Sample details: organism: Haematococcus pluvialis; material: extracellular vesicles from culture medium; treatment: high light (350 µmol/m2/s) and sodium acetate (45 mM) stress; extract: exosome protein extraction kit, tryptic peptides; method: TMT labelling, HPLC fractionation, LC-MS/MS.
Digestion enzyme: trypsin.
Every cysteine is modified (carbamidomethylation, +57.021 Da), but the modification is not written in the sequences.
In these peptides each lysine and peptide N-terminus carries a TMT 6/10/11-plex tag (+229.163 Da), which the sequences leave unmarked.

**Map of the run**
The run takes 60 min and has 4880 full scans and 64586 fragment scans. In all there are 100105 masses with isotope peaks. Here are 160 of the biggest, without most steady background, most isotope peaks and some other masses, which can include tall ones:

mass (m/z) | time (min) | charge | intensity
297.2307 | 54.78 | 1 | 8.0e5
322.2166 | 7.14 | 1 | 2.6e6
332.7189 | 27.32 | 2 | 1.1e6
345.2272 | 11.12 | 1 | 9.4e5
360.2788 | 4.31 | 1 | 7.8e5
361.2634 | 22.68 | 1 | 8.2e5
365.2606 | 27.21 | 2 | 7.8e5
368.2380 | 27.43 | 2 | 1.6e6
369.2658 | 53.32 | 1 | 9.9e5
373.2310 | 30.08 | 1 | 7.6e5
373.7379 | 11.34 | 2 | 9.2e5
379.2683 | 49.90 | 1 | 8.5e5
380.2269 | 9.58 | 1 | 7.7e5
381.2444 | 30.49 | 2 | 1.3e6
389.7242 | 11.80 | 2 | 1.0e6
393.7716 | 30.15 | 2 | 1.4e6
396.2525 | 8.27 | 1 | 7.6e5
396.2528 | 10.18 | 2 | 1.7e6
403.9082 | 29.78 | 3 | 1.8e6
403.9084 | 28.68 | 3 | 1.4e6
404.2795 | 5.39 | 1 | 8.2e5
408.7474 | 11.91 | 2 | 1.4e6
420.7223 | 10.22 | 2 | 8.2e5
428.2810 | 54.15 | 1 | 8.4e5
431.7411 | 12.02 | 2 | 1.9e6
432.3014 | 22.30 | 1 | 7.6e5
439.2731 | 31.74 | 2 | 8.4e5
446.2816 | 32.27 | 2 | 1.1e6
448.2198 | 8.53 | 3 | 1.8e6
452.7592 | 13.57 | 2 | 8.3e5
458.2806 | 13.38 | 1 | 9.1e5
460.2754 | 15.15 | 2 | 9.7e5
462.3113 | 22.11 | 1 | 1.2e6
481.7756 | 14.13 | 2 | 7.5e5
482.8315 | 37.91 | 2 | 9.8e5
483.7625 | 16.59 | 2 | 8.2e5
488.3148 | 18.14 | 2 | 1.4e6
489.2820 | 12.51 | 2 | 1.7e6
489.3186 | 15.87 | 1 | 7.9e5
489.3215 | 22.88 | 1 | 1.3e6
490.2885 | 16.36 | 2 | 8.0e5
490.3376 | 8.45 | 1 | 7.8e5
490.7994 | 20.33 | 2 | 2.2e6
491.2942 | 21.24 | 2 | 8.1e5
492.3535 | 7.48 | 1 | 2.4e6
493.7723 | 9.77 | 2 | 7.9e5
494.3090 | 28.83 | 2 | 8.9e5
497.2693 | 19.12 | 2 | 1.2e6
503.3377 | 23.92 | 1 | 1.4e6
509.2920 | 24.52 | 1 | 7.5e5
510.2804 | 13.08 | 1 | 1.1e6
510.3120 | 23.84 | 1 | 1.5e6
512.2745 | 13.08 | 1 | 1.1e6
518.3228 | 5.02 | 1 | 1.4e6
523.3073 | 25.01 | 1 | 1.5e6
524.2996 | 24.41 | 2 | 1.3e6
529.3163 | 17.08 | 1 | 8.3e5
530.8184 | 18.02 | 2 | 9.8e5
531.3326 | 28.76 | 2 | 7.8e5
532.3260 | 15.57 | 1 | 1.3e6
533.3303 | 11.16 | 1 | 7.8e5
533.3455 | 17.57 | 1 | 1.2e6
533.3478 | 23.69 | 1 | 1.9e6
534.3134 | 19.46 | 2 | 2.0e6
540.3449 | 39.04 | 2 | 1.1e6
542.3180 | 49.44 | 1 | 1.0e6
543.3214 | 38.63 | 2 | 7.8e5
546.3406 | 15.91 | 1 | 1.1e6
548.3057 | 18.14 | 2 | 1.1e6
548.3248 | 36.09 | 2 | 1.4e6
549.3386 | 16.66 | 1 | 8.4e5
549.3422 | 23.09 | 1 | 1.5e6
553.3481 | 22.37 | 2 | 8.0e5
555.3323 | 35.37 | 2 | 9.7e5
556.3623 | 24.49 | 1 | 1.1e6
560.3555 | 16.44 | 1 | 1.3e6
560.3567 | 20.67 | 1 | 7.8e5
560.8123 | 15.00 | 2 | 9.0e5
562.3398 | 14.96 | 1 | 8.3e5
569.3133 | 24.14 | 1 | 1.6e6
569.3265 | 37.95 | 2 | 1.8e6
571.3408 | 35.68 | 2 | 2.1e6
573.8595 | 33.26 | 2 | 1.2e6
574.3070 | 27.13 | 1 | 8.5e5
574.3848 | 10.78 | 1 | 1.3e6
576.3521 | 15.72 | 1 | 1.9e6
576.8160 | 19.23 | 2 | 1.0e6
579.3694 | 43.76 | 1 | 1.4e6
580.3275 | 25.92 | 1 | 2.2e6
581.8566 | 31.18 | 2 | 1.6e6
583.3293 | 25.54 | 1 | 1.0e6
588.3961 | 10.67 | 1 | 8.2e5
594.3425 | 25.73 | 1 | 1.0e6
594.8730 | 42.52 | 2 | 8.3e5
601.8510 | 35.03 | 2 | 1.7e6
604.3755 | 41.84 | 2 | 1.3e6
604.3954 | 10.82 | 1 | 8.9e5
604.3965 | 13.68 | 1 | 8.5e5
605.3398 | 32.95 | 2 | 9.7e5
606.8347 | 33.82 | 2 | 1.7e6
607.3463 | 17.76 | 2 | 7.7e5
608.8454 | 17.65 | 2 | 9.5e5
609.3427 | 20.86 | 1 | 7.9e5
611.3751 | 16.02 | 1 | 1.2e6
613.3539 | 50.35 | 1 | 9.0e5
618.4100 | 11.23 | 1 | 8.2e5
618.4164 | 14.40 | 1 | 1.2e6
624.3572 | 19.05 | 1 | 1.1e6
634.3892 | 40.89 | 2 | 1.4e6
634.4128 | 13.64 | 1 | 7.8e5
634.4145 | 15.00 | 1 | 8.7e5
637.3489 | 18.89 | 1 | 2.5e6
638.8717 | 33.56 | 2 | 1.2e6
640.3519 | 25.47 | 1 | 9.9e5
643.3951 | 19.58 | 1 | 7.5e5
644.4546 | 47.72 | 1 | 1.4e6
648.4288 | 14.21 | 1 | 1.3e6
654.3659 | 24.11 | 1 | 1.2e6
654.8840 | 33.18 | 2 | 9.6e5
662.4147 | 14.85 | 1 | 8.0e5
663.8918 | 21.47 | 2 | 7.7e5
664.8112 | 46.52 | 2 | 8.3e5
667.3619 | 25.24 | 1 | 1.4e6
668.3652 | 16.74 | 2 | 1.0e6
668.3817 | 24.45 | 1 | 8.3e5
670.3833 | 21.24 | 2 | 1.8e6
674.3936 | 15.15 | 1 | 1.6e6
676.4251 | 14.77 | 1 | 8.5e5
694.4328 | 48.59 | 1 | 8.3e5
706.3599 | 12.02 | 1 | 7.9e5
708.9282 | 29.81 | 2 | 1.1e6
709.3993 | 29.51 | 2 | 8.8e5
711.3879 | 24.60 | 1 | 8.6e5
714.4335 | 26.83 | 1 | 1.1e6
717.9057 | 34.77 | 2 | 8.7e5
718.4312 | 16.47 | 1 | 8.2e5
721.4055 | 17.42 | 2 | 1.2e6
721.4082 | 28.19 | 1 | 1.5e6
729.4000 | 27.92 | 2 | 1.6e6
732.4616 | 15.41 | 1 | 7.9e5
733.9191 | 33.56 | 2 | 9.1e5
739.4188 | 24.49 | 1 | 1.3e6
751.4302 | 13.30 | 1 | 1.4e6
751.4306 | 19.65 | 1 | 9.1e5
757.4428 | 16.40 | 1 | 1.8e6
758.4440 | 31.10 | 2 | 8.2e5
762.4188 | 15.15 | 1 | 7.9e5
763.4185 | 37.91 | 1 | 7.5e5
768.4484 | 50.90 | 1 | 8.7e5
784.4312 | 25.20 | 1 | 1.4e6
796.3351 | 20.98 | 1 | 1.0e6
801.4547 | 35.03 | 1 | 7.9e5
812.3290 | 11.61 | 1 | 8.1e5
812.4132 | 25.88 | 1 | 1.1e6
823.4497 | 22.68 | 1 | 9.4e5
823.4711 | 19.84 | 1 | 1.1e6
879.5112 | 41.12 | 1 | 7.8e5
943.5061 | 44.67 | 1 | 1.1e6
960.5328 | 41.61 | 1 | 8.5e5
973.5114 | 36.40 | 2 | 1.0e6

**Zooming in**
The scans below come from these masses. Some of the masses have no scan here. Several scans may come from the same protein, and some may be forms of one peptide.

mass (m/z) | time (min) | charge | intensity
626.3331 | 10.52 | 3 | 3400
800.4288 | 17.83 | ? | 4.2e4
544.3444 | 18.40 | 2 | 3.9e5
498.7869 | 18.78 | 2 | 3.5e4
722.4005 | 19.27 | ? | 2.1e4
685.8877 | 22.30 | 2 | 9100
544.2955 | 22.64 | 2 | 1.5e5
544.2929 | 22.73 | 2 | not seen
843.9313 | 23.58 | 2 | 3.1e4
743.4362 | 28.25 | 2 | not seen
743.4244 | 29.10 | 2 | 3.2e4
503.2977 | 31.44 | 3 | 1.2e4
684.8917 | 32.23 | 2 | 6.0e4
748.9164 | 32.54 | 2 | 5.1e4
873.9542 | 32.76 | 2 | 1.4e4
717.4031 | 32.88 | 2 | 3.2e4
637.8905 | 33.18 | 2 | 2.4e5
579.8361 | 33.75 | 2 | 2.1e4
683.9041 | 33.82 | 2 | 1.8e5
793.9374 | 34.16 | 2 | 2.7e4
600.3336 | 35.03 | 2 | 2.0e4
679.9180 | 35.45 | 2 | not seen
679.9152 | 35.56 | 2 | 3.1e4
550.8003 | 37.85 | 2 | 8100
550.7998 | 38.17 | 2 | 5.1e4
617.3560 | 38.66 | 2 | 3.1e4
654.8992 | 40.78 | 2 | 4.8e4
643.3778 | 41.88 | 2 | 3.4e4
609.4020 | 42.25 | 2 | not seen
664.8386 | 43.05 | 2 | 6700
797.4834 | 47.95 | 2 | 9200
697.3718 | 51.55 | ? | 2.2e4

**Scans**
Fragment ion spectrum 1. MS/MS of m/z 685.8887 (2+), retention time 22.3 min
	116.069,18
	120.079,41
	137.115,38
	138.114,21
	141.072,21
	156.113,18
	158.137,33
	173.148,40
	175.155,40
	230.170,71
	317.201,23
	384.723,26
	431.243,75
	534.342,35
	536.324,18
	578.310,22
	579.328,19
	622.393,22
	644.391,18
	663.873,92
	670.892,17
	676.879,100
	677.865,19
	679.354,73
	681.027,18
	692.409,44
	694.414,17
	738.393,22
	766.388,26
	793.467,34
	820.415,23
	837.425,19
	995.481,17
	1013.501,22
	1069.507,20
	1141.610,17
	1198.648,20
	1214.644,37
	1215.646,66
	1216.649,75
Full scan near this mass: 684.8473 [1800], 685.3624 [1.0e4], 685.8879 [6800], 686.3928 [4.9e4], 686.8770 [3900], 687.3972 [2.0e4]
Marked peaks:
y(3) +SAK: 534.342
y(5) +SA: 692.409
b(1) +S: 317.201
b(2) +N: 431.243
b(3) +F: 578.310
b(4) +T: 679.354
b(5) +S: 766.388
b(6) +A: 837.425
a(5): 738.393
p-18^2: 676.879
imm. F: 120.079
tag ion: 230.170
Call: SNFTSASAK (prob. 99%)

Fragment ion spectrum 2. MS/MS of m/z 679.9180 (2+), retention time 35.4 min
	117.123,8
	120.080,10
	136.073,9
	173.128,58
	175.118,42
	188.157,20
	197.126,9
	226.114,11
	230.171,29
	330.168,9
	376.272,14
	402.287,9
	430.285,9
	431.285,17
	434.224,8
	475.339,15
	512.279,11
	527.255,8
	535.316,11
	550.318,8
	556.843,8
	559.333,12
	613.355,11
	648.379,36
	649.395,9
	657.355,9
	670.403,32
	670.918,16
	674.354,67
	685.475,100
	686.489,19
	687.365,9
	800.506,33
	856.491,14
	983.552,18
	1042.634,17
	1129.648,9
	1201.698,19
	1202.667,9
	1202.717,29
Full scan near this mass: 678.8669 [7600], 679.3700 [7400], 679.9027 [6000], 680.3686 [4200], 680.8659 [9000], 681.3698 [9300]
Marked peaks:
y(1) +K: 376.272
y(2) +V: 475.339
y(4) +PI: 685.475
y(5) +D: 800.506
y(7) +LE: 1042.634
b(2) +SL: 430.285
b(3) +E: 559.333
b(4) +D: 674.354
b(7) +PIV: 983.552
a(2): 402.287
p-18^2: 670.918
tag ion: 230.171
Call: SLEDPIVK (prob. 99%)

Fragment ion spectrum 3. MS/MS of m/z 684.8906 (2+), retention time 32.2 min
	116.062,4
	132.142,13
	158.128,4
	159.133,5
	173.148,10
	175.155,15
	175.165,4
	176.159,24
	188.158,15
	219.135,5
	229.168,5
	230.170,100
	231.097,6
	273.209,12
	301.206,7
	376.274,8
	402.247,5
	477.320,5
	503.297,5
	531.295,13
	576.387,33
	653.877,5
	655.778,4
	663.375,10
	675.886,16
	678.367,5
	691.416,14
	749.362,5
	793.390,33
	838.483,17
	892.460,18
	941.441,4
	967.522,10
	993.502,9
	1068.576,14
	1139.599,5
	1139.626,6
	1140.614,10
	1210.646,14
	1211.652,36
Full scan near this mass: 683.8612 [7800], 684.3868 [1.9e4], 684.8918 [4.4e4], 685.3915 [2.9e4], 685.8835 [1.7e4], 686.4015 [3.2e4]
Marked peaks:
y(1) +K: 376.274
y(2) +T: 477.320
y(3) +V: 576.387
y(4) +D: 691.416
y(5) +F: 838.483
y(6) +E: 967.522
y(7) +T: 1068.576
b(1) +A: 301.206
b(2) +T: 402.247
b(3) +E: 531.295
b(4) +F: 678.367
b(5) +D: 793.390
b(6) +V: 892.460
b(7) +T: 993.502
a(1): 273.209
a(3): 503.297
p-18^2: 675.886
int TE: 231.097
tag ion: 230.170
Call: ATEFDVTK (prob. 99%)

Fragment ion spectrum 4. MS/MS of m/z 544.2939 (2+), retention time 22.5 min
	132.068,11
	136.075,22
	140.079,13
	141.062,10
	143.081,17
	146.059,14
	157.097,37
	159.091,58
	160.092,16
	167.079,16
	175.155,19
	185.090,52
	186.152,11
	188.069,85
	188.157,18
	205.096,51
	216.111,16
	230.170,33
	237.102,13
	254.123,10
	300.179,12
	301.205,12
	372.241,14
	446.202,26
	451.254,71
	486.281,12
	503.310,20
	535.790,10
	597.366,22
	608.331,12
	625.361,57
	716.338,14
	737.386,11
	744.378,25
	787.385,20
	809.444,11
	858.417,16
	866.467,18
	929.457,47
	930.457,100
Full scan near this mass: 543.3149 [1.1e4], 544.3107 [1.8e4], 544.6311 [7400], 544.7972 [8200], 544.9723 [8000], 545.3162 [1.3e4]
Marked peaks:
y(1) +W: 205.096
y(4) +PSG: 446.202
y(6) +NR: 716.338
y(7) +A: 787.385
b(1) +A: 301.205
b(2) +A: 372.241
b(3) +N: 486.281
b(4)-17: 625.361
b(6)-17: 809.444
b(7)-17: 866.467
p-17^2: 535.790
imm. W: 159.091
tag ion: 230.170
imm. W iso1: 160.092
Call: AANRPSGW (prob. 98%)

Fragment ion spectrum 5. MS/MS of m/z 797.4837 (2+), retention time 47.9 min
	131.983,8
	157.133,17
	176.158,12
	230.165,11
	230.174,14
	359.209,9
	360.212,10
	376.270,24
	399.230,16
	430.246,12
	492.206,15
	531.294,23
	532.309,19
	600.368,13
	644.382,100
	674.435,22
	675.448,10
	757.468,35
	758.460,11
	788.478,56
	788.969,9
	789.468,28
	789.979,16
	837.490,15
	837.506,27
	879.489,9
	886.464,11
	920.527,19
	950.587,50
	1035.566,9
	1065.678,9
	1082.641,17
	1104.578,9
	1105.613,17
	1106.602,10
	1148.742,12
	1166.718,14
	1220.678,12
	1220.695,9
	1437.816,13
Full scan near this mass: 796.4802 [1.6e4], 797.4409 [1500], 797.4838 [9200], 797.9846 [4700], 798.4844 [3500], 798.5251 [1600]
Marked peaks:
y(1) +K: 376.270
y(4) +NAL: 674.435
y(5) +Y: 837.506
y(6) +L: 950.587
b(1) +E: 359.209
b(2) +A: 430.246
b(3) +T: 531.294
b(4) +L: 644.382
b(5) +L: 757.468
b(6) +Y: 920.527
b(8) +NA: 1105.613
p-18^2: 788.478
p-17^2: 788.969
Call: EATLLYNALK (prob. 99%)

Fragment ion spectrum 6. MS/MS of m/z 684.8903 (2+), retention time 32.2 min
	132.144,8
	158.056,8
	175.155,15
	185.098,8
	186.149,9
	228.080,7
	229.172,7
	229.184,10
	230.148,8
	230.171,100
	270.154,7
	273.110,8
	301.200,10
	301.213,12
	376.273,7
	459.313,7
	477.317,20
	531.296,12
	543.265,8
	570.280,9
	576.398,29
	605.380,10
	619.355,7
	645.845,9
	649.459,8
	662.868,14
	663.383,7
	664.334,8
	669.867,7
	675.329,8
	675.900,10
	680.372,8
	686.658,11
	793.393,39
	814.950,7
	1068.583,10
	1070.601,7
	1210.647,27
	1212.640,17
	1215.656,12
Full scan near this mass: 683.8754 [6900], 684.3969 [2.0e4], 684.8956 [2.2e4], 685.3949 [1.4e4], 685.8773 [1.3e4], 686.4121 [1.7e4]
The same precursor as scan 3 and at about the same time. Shared peaks include that scan's b(1), b(3), b(5), y(1), y(2), y(3) and y(7).
Marked peaks:
y(1) +K: 376.273
y(2) +T: 477.317
y(3) +V: 576.398
y(7): 1068.583
b(1) +A: 301.213
b(3) +TE: 531.296
b(5) +FD: 793.393
y(2)-18: 459.313
p-18^2: 675.900
tag ion: 230.171
Call: ATEFDVTK (prob. 98%)

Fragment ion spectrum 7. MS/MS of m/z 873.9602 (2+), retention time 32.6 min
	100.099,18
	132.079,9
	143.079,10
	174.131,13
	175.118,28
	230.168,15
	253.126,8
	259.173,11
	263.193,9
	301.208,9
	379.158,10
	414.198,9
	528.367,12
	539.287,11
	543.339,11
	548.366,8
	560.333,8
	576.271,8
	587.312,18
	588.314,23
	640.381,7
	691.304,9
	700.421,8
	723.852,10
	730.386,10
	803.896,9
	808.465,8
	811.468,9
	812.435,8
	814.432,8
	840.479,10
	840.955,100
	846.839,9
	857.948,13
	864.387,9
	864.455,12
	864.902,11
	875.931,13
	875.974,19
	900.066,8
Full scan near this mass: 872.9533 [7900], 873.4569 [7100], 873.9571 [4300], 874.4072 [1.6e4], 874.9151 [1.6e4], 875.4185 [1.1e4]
Marked peaks:
y(1) +R: 175.118
y(5): 587.312
b(1) +A: 301.208
b(5): 700.421
p-64^2: 840.955
p-17^2: 864.455
tag ion: 230.168
y(5) iso1: 588.314
Call: AIANTPM(+15.99)VDLPSDR isolated at M+2 (prob. 65%)

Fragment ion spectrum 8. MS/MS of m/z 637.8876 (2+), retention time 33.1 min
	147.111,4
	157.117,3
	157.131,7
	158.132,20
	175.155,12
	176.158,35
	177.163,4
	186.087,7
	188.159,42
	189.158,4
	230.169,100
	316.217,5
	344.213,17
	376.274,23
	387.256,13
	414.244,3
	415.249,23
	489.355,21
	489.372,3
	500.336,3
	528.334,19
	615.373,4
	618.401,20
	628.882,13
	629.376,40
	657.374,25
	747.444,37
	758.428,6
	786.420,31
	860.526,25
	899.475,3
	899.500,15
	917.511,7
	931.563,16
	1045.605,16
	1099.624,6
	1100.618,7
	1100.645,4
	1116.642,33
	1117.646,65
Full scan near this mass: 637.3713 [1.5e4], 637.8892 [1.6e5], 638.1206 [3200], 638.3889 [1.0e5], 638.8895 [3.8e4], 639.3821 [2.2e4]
Marked peaks:
y(1) +K: 376.274
y(2) +I: 489.355
y(3) +E: 618.401
y(4) +E: 747.444
y(5) +L: 860.526
y(6) +A: 931.563
b(1) +N: 344.213
b(2) +A: 415.249
b(3) +L: 528.334
b(4) +E: 657.374
b(5) +E: 786.420
b(6) +I: 899.500
a(1): 316.217
a(2): 387.256
a(3): 500.336
p-18^2: 628.882
p-17^2: 629.376
tag ion: 230.169
Call: NALEEIK (prob. 99%)

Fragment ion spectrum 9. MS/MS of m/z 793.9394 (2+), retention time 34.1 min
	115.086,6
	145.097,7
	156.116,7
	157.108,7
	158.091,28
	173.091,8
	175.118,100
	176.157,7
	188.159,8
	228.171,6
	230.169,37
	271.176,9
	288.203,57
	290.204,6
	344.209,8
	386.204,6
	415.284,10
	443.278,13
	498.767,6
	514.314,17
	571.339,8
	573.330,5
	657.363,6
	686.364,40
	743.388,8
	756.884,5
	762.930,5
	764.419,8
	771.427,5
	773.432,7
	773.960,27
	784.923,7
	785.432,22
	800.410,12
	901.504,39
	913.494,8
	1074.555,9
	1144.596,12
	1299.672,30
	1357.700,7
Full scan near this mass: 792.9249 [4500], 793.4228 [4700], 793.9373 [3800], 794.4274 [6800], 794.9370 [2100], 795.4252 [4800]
Marked peaks:
y(1) +R: 175.118
y(2) +I: 288.203
y(5) +AVD: 573.330
y(9): 901.504
y(12) +AGD: 1144.596
b(1) +N: 344.209
b(2) +V: 443.278
b(3) +A: 514.314
b(4) +G: 571.339
b(5) +D: 686.364
b(6) +G: 743.388
b(7) +G: 800.410
b(8) +L: 913.494
b(12): 1299.672
y(1)-18: 157.108
y(1)-17: 158.091
y(2)-17: 271.176
y(3)-17: 386.204
y(6)-17: 657.363
a(2): 415.284
p-18^2: 784.923
p-17^2: 785.432
int TA-28: 145.097
int TA: 173.091
tag ion: 230.169
Call: NVAGDGGLTAVDIR (prob. 99%)

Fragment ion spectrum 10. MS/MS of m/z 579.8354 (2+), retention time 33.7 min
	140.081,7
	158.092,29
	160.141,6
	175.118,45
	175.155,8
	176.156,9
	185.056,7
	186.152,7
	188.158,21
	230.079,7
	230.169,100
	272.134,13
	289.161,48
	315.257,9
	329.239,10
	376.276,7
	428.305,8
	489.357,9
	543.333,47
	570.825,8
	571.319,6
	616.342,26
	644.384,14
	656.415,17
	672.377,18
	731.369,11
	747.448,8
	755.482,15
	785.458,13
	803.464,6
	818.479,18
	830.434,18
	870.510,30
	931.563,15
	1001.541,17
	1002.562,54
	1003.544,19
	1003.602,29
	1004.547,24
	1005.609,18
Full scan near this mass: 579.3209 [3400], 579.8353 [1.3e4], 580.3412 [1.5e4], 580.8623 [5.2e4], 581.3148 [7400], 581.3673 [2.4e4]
Marked peaks:
y(1) +R: 175.118
y(2) +N: 289.161
y(5) +LVD: 616.342
y(6) +D: 731.369
y(7) +V: 830.434
b(1) +V: 329.239
b(2) +V: 428.305
b(3) +D: 543.333
b(4) +L: 656.415
b(5) +V: 755.482
b(6) +D: 870.510
y(1)-17: 158.092
y(2)-17: 272.134
p-18^2: 570.825
p-17^2: 571.319
tag ion: 230.169
Call: VVDLVDNR (prob. 99%)

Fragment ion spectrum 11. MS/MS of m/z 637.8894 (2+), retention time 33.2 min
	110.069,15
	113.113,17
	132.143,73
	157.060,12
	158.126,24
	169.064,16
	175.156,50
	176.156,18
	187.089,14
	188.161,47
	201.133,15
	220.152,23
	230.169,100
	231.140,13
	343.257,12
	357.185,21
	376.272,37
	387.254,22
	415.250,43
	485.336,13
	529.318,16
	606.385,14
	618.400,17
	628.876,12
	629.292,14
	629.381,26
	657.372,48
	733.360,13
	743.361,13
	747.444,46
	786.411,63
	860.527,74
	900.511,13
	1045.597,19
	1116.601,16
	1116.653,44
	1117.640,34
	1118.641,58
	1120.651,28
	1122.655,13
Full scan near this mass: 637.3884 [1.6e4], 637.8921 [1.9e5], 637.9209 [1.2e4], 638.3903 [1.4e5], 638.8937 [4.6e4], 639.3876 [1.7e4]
Same precursor as scan 8 and at about the same time. Shared peaks include that scan's b(2), b(4), b(5), y(1), y(3), y(4) and y(5).
Marked peaks:
y(1) +K: 376.272
y(3) +EI: 618.400
y(4) +E: 747.444
y(5) +L: 860.527
b(2) +NA: 415.250
b(4) +LE: 657.372
b(5) +E: 786.411
a(2): 387.254
p-18^2: 628.876
p-17^2: 629.381
tag ion: 230.169
Call: NALEEIK (prob. 98%)

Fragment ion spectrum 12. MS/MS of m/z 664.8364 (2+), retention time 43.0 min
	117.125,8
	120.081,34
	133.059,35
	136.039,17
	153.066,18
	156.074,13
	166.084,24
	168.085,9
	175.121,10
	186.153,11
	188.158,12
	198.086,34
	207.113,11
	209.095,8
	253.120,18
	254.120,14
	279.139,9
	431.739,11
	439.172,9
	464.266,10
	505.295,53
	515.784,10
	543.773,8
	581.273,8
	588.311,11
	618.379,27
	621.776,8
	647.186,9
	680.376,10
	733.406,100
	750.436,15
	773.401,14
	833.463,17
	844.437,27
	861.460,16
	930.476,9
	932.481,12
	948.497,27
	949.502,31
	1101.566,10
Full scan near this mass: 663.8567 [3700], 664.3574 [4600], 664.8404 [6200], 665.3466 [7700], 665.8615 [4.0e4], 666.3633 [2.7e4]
Marked peaks:
y(1) +F: 166.084
y(2) +S: 253.120
b(3) +GAF: 505.295
b(4) +I: 618.379
b(5) +D: 733.406
b(6) +Q: 861.460
b(7) +S: 948.497
b(6)-17: 844.437
b(7)-18: 930.476
imm. F: 120.081
b(7) iso1: 949.502
Call: GAFIDQSQSF (prob. 99%)

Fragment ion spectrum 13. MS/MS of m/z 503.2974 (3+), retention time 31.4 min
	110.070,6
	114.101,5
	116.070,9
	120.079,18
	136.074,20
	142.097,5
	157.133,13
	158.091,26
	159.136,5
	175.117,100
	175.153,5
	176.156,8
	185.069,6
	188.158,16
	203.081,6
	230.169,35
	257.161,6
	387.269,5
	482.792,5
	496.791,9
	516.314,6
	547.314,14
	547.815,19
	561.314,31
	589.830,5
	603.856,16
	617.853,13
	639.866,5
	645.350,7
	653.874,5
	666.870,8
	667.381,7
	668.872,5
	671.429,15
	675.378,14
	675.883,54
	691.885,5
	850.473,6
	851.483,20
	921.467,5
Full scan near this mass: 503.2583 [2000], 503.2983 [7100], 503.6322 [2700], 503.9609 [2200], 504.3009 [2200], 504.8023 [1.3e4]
Marked peaks:
y(1) +R: 175.117
y(3) +LV: 387.269
y(4) +E: 516.314
y(5) +E: 645.350
y(7) +FE: 921.467
b(4)^2: 496.791
b(5)^2 +E: 561.314
b(6)^2 +L: 617.853
b(7)^2 +V: 667.381
y(1)-17: 158.091
y(2)-17: 257.161
imm. F: 120.079
tag ion: 230.169
Call: KFEEELVR (prob. 99%)

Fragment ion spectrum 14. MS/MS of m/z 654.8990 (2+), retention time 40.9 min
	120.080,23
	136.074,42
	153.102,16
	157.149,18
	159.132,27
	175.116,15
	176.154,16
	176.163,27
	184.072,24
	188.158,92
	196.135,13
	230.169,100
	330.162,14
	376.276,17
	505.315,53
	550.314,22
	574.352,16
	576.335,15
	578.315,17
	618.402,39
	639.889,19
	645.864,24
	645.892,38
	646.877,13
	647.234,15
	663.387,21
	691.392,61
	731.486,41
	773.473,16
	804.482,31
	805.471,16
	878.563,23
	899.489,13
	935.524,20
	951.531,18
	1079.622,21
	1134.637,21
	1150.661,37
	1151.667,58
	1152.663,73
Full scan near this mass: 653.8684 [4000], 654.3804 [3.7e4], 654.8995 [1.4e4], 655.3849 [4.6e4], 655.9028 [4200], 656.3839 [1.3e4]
Marked peaks:
y(1) +K: 376.276
y(2) +E: 505.315
y(3) +L: 618.402
y(4) +L: 731.486
y(5) +F: 878.563
b(3) +SNF: 578.315
b(4) +L: 691.392
b(5) +L: 804.482
a(3): 550.314
p-18^2: 645.892
imm. F: 120.080
tag ion: 230.169
Call: SNFLLEK (prob. 95%)

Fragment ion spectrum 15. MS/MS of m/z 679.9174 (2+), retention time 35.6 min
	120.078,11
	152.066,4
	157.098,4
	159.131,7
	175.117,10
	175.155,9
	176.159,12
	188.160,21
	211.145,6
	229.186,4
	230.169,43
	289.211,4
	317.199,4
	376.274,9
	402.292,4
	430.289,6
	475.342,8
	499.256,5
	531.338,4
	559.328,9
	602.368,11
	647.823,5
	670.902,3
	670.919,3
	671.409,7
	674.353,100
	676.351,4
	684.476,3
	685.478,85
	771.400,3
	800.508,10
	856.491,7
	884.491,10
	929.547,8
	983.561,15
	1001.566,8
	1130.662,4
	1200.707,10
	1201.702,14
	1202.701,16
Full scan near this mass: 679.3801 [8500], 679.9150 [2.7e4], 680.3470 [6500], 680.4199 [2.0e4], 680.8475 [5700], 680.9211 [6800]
Same precursor as scan 2 and at about the same time. Shared peaks include that scan's b(2), b(3), b(4), b(7), y(1), y(2), y(4) and y(5).
Marked peaks:
y(1) +K: 376.274
y(2) +V: 475.342
y(4) +PI: 685.478
y(5) +D: 800.508
y(6) +E: 929.547
b(1) +S: 317.199
b(2) +L: 430.289
b(3) +E: 559.328
b(4) +D: 674.353
b(5) +P: 771.400
b(6) +I: 884.491
b(7) +V: 983.561
a(1): 289.211
a(2): 402.292
a(3): 531.338
a(6): 856.491
p-18^2: 670.919
p-17^2: 671.409
int PI: 211.145
tag ion: 230.169
Call: SLEDPIVK (prob. 99%)

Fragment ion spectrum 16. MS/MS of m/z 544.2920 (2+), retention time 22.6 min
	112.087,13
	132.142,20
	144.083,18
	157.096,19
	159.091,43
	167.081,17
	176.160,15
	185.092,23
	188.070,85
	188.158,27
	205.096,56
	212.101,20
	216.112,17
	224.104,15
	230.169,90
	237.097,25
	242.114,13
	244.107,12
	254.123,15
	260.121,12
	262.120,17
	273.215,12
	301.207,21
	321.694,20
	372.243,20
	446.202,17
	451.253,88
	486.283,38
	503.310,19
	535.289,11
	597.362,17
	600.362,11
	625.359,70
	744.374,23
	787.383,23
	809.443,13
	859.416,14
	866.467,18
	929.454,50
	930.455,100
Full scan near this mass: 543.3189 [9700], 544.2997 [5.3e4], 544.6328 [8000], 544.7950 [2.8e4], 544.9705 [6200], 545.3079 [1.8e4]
The same precursor as scan 4 and at about the same time. Recurring here: that scan's b(1), b(2), b(3), y(1), y(4) and y(7).
Marked peaks:
y(1) +W: 205.096
y(2) +G: 262.120
y(4) +PS: 446.202
y(7) +ANR: 787.383
b(1) +A: 301.207
b(2) +A: 372.243
b(3) +N: 486.283
b(4)^2 +R: 321.694
y(2)-18: 244.107
b(4)-17: 625.359
b(6)-17: 809.443
b(7)-17: 866.467
p-18^2: 535.289
int PSG-18: 224.104
int PSG: 242.114
imm. R-17: 112.087
imm. W: 159.091
tag ion: 230.169
Call: AANRPSGW (prob. 99%)

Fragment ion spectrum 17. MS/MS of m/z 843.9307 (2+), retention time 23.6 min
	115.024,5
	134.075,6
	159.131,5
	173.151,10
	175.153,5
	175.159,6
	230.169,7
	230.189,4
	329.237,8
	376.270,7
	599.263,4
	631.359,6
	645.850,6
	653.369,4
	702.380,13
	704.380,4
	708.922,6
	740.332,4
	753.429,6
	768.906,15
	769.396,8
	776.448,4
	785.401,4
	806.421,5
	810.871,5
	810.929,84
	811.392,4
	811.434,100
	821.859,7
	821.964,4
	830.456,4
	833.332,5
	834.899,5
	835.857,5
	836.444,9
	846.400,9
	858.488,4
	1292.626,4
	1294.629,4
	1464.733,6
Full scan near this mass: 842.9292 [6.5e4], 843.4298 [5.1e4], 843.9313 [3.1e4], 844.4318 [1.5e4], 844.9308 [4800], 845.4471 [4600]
Marked peaks:
y(1) +K: 376.270
y(5): 836.444
b(1) +V: 329.237
b(5): 702.380
y(10)-64: 1292.626
p-64^2: 810.929
tag ion: 230.169
p-64^2 iso1: 811.434
Call: VGVGCM(+15.99)VNSCK isolated at M+2 (prob. 50%)

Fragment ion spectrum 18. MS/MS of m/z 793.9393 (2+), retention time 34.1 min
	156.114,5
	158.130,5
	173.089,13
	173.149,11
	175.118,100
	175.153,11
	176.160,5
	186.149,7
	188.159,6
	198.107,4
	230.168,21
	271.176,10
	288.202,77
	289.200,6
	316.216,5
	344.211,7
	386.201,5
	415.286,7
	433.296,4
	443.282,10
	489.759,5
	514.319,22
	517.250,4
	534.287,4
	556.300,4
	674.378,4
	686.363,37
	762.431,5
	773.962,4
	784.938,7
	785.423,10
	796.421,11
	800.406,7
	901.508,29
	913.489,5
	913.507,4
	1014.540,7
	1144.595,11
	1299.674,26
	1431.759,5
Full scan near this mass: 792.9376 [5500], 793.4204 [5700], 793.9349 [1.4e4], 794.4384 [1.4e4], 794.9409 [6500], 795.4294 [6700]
Same precursor as scan 9 and at about the same time. Shared peaks include scan 9's b(5), b(7), b(8), b(12), y(1), y(2), y(9) and y(12).
Marked peaks:
y(1) +R: 175.118
y(2) +I: 288.202
y(6): 674.378
y(9) +GGL: 901.508
y(12) +AGD: 1144.595
b(1) +N: 344.211
b(2) +V: 443.282
b(3) +A: 514.319
b(5) +GD: 686.363
b(7) +GG: 800.406
b(8) +L: 913.489
b(9) +T: 1014.540
b(12) +AVD: 1299.674
y(2)-17: 271.176
y(3)-17: 386.201
y(5)-17: 556.300
a(1): 316.216
a(2): 415.286
p-18^2: 784.938
p-17^2: 785.423
int TA: 173.089
tag ion: 230.168
Call: NVAGDGGLTAVDIR (prob. 99%)

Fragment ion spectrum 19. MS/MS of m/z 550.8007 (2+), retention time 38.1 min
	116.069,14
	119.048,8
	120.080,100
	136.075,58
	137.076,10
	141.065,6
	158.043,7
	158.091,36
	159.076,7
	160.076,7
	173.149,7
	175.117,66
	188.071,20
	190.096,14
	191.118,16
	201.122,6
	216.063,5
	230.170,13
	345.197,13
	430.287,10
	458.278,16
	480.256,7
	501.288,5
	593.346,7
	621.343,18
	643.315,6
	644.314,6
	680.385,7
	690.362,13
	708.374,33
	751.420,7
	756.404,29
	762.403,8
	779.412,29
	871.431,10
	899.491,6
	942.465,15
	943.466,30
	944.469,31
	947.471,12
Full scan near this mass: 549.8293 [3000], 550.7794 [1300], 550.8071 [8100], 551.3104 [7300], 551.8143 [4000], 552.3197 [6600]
Marked peaks:
y(1) +R: 175.117
y(4) +SAF: 480.256
y(5) +Y: 643.315
y(6) +L: 756.404
b(1) +D: 345.197
b(2) +L: 458.278
b(3) +Y: 621.343
b(4) +S: 708.374
b(5) +A: 779.412
y(1)-17: 158.091
b(4)-18: 690.362
a(2): 430.287
a(3): 593.346
a(5): 751.420
int SA-18: 141.065
int SA: 159.076
imm. F: 120.080
imm. Y: 136.075
tag ion: 230.170
imm. Y iso1: 137.076
Call: DLYSAFR (prob. 98%)

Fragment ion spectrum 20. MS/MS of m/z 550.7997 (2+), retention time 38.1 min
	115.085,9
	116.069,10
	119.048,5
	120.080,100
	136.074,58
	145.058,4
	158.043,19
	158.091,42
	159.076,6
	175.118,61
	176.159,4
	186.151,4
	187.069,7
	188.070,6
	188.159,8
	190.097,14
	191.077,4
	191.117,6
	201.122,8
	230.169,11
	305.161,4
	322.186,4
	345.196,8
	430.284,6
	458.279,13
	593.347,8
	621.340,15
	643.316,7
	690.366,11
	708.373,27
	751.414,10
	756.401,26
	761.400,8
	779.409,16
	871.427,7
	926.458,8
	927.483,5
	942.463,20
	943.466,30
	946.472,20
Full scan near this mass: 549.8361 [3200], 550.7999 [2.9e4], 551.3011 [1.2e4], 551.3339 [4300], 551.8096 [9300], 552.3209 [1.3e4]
Same precursor as scan 19 and at about the same time. Shared peaks include that scan's b(1), b(2), b(3), b(4), b(5), y(1), y(5) and y(6).
Marked peaks:
y(1) +R: 175.118
y(2) +F: 322.186
y(5) +YSA: 643.316
y(6) +L: 756.401
b(1) +D: 345.196
b(2) +L: 458.279
b(3) +Y: 621.340
b(4) +S: 708.373
b(5) +A: 779.409
y(1)-17: 158.091
y(2)-17: 305.161
b(4)-18: 690.366
b(5)-18: 761.400
a(2): 430.284
a(3): 593.347
a(5): 751.414
int SA: 159.076
imm. F: 120.080
imm. Y: 136.074
tag ion: 230.169
Call: DLYSAFR (prob. 99%)

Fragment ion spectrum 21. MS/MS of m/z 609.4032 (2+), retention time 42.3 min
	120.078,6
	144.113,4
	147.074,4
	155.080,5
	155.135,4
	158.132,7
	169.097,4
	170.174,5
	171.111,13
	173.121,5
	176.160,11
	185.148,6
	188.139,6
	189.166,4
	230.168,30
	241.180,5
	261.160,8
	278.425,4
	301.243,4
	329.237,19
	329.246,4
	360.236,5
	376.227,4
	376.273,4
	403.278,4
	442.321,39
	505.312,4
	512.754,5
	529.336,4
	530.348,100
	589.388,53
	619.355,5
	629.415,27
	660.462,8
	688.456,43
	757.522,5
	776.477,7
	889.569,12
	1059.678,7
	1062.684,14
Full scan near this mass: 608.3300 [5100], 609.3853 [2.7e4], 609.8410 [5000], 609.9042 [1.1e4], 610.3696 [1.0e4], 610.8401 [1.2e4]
Marked peaks:
y(1) +K: 376.273
y(3) +PG: 530.348
y(4) +V: 629.415
y(5) +F: 776.477
y(6) +I: 889.569
b(1) +V: 329.237
b(2) +I: 442.321
b(3) +F: 589.388
b(4) +V: 688.456
a(1): 301.243
a(4): 660.462
int PG: 155.080
int IF: 261.160
imm. F: 120.078
tag ion: 230.168
Call: VIFVPGK (prob. 98%)

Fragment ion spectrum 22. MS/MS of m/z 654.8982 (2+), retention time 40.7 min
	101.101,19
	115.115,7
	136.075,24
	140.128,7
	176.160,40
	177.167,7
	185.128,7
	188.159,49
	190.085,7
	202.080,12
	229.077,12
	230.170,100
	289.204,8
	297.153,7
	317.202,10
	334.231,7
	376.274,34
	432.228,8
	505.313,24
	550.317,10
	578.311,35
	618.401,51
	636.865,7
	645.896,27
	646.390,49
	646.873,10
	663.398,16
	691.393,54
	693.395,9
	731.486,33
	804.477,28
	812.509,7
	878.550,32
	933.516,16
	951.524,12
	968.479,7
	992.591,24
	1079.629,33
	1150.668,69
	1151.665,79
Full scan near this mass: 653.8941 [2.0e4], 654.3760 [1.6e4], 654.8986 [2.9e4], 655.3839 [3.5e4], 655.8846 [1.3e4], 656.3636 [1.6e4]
Same precursor as scan 14 and at about the same time. Recurring here: scan 14's b(3), b(4), b(5), y(1), y(2), y(3), y(4) and y(5).
Marked peaks:
y(1) +K: 376.274
y(2) +E: 505.313
y(3) +L: 618.401
y(4) +L: 731.486
y(5) +F: 878.550
y(6) +N: 992.591
b(1) +S: 317.202
b(3) +NF: 578.311
b(4) +L: 691.393
b(5) +L: 804.477
b(6) +E: 933.516
a(1): 289.204
a(3): 550.317
a(4): 663.398
p-18^2: 645.896
tag ion: 230.170
Call: SNFLLEK (prob. 99%)

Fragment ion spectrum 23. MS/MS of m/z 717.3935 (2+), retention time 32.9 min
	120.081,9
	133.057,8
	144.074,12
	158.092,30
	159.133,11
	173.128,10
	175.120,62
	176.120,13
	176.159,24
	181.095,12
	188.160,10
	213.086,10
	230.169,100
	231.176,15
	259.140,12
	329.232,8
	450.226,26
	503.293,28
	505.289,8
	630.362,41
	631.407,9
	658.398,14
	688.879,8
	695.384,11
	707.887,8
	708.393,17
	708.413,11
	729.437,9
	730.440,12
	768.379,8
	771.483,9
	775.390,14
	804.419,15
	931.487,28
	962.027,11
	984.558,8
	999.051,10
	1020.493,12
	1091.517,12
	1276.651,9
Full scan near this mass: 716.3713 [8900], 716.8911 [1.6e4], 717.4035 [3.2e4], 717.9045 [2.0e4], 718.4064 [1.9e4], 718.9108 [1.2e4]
Marked peaks:
y(1) +R: 175.120
y(4) +NLT: 503.293
y(7) +VSD: 804.419
y(9) +TD: 1020.493
y(10) +A: 1091.517
b(4): 630.362
b(5) +V: 729.437
b(7) +SD: 931.487
y(1)-17: 158.092
y(2)-17: 259.140
p-18^2: 708.393
tag ion: 230.169
Call: LATDVSDNLTR (prob. 99%)

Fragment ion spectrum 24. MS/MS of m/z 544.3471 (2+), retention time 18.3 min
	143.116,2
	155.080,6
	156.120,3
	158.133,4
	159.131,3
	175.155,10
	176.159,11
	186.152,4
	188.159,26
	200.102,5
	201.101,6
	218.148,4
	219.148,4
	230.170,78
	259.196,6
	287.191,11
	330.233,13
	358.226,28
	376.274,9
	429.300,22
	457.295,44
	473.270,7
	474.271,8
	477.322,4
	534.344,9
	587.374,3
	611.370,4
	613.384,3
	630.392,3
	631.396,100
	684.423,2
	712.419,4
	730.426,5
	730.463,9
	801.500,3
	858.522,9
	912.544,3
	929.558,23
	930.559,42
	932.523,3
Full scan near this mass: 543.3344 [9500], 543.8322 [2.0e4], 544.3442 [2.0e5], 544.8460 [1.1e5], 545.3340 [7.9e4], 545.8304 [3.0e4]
Marked peaks:
y(1) +K: 376.274
y(2) +T: 477.322
y(3) +G: 534.344
y(4) +P: 631.396
y(5) +V: 730.463
y(6) +A: 801.500
b(1) +G: 287.191
b(2) +A: 358.226
b(3) +V: 457.295
b(5) +PG: 611.370
b(6) +T: 712.419
y(4)-18: 613.384
a(1): 259.196
a(2): 330.233
a(3): 429.300
a(6): 684.423
int PG: 155.080
tag ion: 230.170
Call: GAVPGTK (prob. 99%)

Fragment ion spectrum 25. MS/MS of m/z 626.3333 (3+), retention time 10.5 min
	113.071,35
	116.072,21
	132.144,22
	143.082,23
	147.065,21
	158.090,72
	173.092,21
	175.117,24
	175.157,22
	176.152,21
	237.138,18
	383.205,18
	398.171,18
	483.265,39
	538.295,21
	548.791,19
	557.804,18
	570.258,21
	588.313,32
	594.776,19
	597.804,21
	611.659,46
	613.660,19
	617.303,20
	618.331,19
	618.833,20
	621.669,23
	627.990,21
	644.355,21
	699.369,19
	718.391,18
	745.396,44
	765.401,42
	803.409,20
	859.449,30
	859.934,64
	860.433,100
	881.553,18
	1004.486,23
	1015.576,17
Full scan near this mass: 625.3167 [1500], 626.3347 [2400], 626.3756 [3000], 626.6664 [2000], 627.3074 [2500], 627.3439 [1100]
Marked peaks:
y(1) +R: 175.117
y(5): 483.265
y(8) +PGQ: 765.401
y(8)^2: 383.205
y(11)^2 +GPR: 538.295
b(4): 644.355
b(5) +T: 745.396
b(7) +GG: 859.449
b(15)^2: 803.409
y(1)-17: 158.090
Call: NTQATGGPRPGQPGGPR (prob. 99%)

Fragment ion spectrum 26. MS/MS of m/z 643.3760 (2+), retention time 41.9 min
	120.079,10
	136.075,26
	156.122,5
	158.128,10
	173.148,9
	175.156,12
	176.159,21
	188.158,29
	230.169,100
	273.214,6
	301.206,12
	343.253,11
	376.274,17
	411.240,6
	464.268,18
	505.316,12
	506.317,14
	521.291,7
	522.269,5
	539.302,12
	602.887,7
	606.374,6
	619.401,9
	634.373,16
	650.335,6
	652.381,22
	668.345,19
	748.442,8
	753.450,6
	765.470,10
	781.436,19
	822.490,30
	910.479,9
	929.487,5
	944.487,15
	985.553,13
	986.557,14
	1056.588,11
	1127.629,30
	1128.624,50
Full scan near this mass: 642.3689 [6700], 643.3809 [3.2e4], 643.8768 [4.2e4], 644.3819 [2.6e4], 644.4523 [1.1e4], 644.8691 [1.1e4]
Marked peaks:
y(1) +K: 376.274
y(2) +E: 505.316
y(3) +F: 652.381
y(4) +L: 765.470
y(5) +G: 822.490
y(6) +Y: 985.553
b(1) +A: 301.206
b(2) +Y: 464.268
b(3) +G: 521.291
b(4) +L: 634.373
b(5) +F: 781.436
b(6) +E: 910.479
y(4)-17: 748.442
a(1): 273.214
a(4): 606.374
a(5): 753.450
imm. F: 120.079
imm. Y: 136.075
tag ion: 230.169
y(6) iso1: 986.557
Call: AYGLFEK (prob. 99%)

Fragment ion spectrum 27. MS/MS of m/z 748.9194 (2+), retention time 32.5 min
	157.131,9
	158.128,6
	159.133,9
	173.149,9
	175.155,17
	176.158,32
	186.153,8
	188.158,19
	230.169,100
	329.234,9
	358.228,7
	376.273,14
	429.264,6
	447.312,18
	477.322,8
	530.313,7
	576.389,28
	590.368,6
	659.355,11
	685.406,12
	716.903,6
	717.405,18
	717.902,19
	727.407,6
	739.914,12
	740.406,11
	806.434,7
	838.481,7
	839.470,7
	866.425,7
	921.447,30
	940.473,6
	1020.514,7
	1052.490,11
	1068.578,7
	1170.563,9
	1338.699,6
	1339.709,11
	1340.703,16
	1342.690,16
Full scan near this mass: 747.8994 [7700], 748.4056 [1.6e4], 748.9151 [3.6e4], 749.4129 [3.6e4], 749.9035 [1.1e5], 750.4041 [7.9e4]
Compared with scan 3, this peptide measures about 128.06 Da heavier. Recurring here: that scan's y(1), y(2), y(3), y(5) and y(7). Shifted by that mass: that scan's b(1) to 429.264 (b(3) here), b(2) to 530.313 (b(4) here), b(3) to 659.355 (b(5) here), b(5) to 921.447 (b(7) here), b(6) to 1020.514 (b(8) here).
Marked peaks:
y(1) +K: 376.273
y(2) +T: 477.322
y(3) +V: 576.389
y(5) +FD: 838.481
y(7) +TE: 1068.578
b(2) +GA: 358.228
b(3) +A: 429.264
b(4) +T: 530.313
b(5) +E: 659.355
b(7) +FD: 921.447
b(8) +V: 1020.514
p-18^2: 739.914
p-17^2: 740.406
tag ion: 230.169
Call: GAATEFDVTK (prob. 99%)

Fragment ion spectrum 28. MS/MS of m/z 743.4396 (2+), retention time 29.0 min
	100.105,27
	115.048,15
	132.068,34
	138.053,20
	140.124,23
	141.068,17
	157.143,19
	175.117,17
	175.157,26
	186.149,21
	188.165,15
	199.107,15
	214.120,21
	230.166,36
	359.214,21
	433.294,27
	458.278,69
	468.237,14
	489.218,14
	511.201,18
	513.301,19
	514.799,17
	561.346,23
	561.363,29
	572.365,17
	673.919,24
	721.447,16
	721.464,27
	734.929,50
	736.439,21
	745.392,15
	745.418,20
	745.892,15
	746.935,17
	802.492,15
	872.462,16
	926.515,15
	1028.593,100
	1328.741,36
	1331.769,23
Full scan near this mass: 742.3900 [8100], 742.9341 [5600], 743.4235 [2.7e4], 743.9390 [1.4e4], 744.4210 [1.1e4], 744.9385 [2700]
Marked peaks:
y(2) +GK: 433.294
y(3) +Q: 561.363
y(5) +LQ: 802.492
y(7) +PE: 1028.593
y(7)^2: 514.799
b(1) +E: 359.214
b(2) +V: 458.278
p-17^2: 734.929
Call: EVPELQQGK (prob. 98%)

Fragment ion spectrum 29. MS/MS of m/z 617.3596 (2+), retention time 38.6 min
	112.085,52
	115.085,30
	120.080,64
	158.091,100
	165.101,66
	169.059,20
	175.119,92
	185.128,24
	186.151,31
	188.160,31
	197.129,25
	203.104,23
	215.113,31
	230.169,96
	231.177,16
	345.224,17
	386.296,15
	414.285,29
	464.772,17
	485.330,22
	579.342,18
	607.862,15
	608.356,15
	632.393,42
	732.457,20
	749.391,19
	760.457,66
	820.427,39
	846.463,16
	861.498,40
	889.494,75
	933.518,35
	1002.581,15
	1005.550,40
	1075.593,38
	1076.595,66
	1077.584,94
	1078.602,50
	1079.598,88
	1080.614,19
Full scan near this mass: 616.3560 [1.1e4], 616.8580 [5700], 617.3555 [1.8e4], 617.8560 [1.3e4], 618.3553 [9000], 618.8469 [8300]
Marked peaks:
y(1) +R: 175.119
y(3) +IG: 345.224
y(6) +FQE: 749.391
y(7) +A: 820.427
y(8) +L: 933.518
b(2) +AL: 414.285
b(3) +A: 485.330
b(4) +F: 632.393
b(5) +Q: 760.457
b(6) +E: 889.494
b(7) +I: 1002.581
y(1)-17: 158.091
y(2)-17: 215.113
a(2): 386.296
a(5): 732.457
a(6): 861.498
p-18^2: 608.356
int LA: 185.128
imm. F: 120.080
tag ion: 230.169
Call: ALAFQEIGR (prob. 99%)

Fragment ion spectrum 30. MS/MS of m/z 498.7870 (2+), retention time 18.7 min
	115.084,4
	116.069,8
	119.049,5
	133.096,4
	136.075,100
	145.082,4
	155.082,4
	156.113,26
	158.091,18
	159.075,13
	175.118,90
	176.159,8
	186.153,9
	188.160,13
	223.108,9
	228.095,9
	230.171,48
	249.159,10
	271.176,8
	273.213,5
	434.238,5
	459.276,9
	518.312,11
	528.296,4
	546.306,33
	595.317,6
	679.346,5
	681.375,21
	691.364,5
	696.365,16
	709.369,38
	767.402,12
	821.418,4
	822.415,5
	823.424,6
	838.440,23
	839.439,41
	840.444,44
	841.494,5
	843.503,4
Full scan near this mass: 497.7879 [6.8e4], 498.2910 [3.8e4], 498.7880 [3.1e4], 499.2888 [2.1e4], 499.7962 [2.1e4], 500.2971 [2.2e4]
Marked peaks:
y(1) +R: 175.118
y(5): 595.317
y(6) +T: 696.365
b(3) +ATG: 459.276
b(4) +S: 546.306
b(5) +Y: 709.369
y(1)-17: 158.091
y(2)-17: 271.176
y(3)-17: 434.238
b(4)-18: 528.296
b(5)-18: 691.364
a(1): 273.213
a(4): 518.312
a(5): 681.375
int TG: 159.075
imm. Y: 136.075
tag ion: 230.171
Call: ATGSYIR (prob. 99%)

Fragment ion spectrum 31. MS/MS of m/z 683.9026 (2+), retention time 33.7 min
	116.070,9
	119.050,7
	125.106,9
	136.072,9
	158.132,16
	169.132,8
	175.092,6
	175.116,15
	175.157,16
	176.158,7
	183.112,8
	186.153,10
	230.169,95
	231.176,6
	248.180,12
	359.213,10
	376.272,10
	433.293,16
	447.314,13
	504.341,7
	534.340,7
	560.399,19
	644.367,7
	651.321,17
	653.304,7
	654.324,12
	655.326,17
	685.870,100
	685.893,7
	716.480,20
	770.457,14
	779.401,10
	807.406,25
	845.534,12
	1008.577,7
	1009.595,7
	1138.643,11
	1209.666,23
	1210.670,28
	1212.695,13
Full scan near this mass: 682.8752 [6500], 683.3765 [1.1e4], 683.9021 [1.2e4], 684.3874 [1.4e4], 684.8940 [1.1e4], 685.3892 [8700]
Marked peaks:
y(1) +K: 376.272
y(2) +A: 447.314
y(3) +L: 560.399
y(5) +GV: 716.480
y(6) +E: 845.534
y(7) +Y: 1008.577
b(1) +E: 359.213
b(3) +YE: 651.321
b(5) +GV: 807.406
tag ion: 230.169
Call: EYEGVLAK (prob. 99%)

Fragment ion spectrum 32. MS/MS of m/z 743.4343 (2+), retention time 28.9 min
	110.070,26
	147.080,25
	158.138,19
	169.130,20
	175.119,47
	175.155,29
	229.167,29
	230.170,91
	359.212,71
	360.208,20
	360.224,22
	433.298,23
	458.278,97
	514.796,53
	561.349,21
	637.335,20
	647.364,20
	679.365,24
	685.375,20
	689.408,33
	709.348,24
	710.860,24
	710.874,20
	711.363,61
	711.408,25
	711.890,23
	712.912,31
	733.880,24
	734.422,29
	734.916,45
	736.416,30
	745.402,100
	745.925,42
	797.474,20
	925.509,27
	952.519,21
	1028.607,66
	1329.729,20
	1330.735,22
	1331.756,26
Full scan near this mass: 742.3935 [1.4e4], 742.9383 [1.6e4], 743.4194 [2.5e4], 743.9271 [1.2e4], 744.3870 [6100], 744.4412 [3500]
The same precursor as scan 28 and at about the same time. The peaks in common include that scan's b(1), b(2), y(2), y(3), y(7) and y(7)^2.
Marked peaks:
y(2) +GK: 433.298
y(3) +Q: 561.349
y(4) +Q: 689.408
y(7) +PEL: 1028.607
y(7)^2: 514.796
b(1) +E: 359.212
b(2) +V: 458.278
b(5) +PEL: 797.474
b(6) +Q: 925.509
p-18^2: 734.422
p-17^2: 734.916
tag ion: 230.170
Call: EVPELQQGK (prob. 98%)

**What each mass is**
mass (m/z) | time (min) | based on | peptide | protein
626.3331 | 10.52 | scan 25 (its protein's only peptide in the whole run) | NTQATGGPRPGQPGGPR | RRM domain-containing protein (A0A699Z772) (rests on one peptide)
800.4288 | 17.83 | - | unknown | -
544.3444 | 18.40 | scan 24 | GAVPGTK | Ribosomal protein L3 (A0A6A0A2R5)
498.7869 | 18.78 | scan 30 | ATGSYIR | Ribonucleoside-diphosphate reductase (A0A699YFY4)
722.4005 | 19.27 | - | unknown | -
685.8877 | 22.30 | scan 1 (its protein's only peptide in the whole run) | SNFTSASAK | Thylakoid lumenal protein, chloroplastic (A0A699Z035) (rests on one peptide)
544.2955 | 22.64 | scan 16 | AANRPSGW | Ysc84 domain-containing protein (A0A699ZH05)
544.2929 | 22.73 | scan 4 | AANRPSGW | Ysc84 domain-containing protein (A0A699ZH05)
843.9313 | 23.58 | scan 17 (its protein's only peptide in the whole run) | VGVGCM(+15.99)VNSCK isolated at M+2 (uncertain) | PKS_ER domain-containing protein (A0A6A0A4B1), if the peptide is right (rests on one peptide)
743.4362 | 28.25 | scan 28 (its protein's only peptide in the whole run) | EVPELQQGK | ABC transporter domain-containing protein (A0A699YZE5) (rests on one peptide)
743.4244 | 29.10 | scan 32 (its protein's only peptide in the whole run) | EVPELQQGK | ABC transporter domain-containing protein (A0A699YZE5) (rests on one peptide)
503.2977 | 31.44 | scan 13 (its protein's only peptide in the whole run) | KFEEELVR | NusG-like N-terminal domain-containing protein (A0A6A0AFM9) (rests on one peptide)
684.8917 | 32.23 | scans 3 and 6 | ATEFDVTK | Ribosomal protein L3 (A0A6A0A2R5)
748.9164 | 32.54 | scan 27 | GAATEFDVTK | Ribosomal protein L3 (A0A6A0A2R5)
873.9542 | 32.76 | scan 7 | AIANTPM(+15.99)VDLPSDR isolated at M+2 (uncertain) | Dynein heavy chain linker domain-containing protein (A0A699YYJ9), if the peptide is right
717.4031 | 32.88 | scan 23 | LATDVSDNLTR | Dynein heavy chain linker domain-containing protein (A0A699YYJ9)
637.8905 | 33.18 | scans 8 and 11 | NALEEIK | Ribosomal protein L3 (A0A6A0A2R5)
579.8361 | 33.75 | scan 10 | VVDLVDNR | Dynein heavy chain linker domain-containing protein (A0A699YYJ9)
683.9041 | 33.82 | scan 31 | EYEGVLAK | Dynein heavy chain linker domain-containing protein (A0A699YYJ9)
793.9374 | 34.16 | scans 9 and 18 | NVAGDGGLTAVDIR | Expansin-like CBD domain-containing protein (A0A699ZLS4)
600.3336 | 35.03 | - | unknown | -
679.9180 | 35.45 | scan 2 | SLEDPIVK | rpl23
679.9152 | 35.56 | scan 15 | SLEDPIVK | rpl23
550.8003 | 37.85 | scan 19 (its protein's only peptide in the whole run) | DLYSAFR | RING-type E3 ubiquitin transferase (A0A699ZC93) (rests on one peptide)
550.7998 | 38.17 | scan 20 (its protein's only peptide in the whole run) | DLYSAFR | RING-type E3 ubiquitin transferase (A0A699ZC93) (rests on one peptide)
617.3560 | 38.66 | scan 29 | ALAFQEIGR | Expansin-like CBD domain-containing protein (A0A699ZLS4)
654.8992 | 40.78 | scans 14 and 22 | SNFLLEK | rpl23
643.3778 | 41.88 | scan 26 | AYGLFEK | Ribosomal protein L3 (A0A6A0A2R5)
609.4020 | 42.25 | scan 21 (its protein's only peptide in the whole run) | VIFVPGK | leucine--tRNA ligase (A0A699ZHP8) (rests on one peptide)
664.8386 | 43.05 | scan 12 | GAFIDQSQSF | Ribonucleoside-diphosphate reductase (A0A699YFY4)
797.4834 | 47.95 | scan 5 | EATLLYNALK | Ysc84 domain-containing protein (A0A699ZH05)
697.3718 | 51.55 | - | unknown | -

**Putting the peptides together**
- Scans 2, 14, 15 and 22: 2 peptides of Large ribosomal subunit protein uL23c (rpl23, A0A0S2IDW3, Haematococcus lacustris). These scans cover residues 23-29 and 69-76 of its 213 residues.
- Scans 3, 6, 8, 11, 24, 26 and 27: 5 peptides of Ribosomal protein L3 (HaLaN_24324, A0A6A0A2R5, Haematococcus lacustris). These scans cover residues 195-201, 294-303, 327-333 and 350-356 of its 386 residues.
- Scans 4, 5 and 16: 2 peptides of Ysc84 domain-containing protein (HaLaN_18483, A0A699ZH05, Haematococcus lacustris). These scans cover residues 84-91 and 219-228 of its 238 residues.
- Scans 9, 18 and 29: 2 peptides of Expansin-like CBD domain-containing protein (HaLaN_19441, A0A699ZLS4, Haematococcus lacustris). These scans cover residues 11-19 and 61-74 of its 148 residues.
- Scans 10, 23 and 31: 3 peptides of Dynein heavy chain linker domain-containing protein (HaLaN_10346, A0A699YYJ9, Haematococcus lacustris). These scans cover residues 79-86, 155-162 and 540-550 of its 1161 residues. Scan 7 may belong here too.
- Scans 12 and 30: 2 peptides of Ribonucleoside-diphosphate reductase (HaLaN_00482, A0A699YFY4, Haematococcus lacustris). These scans cover residues 257-263 and 718-727 of its 854 residues.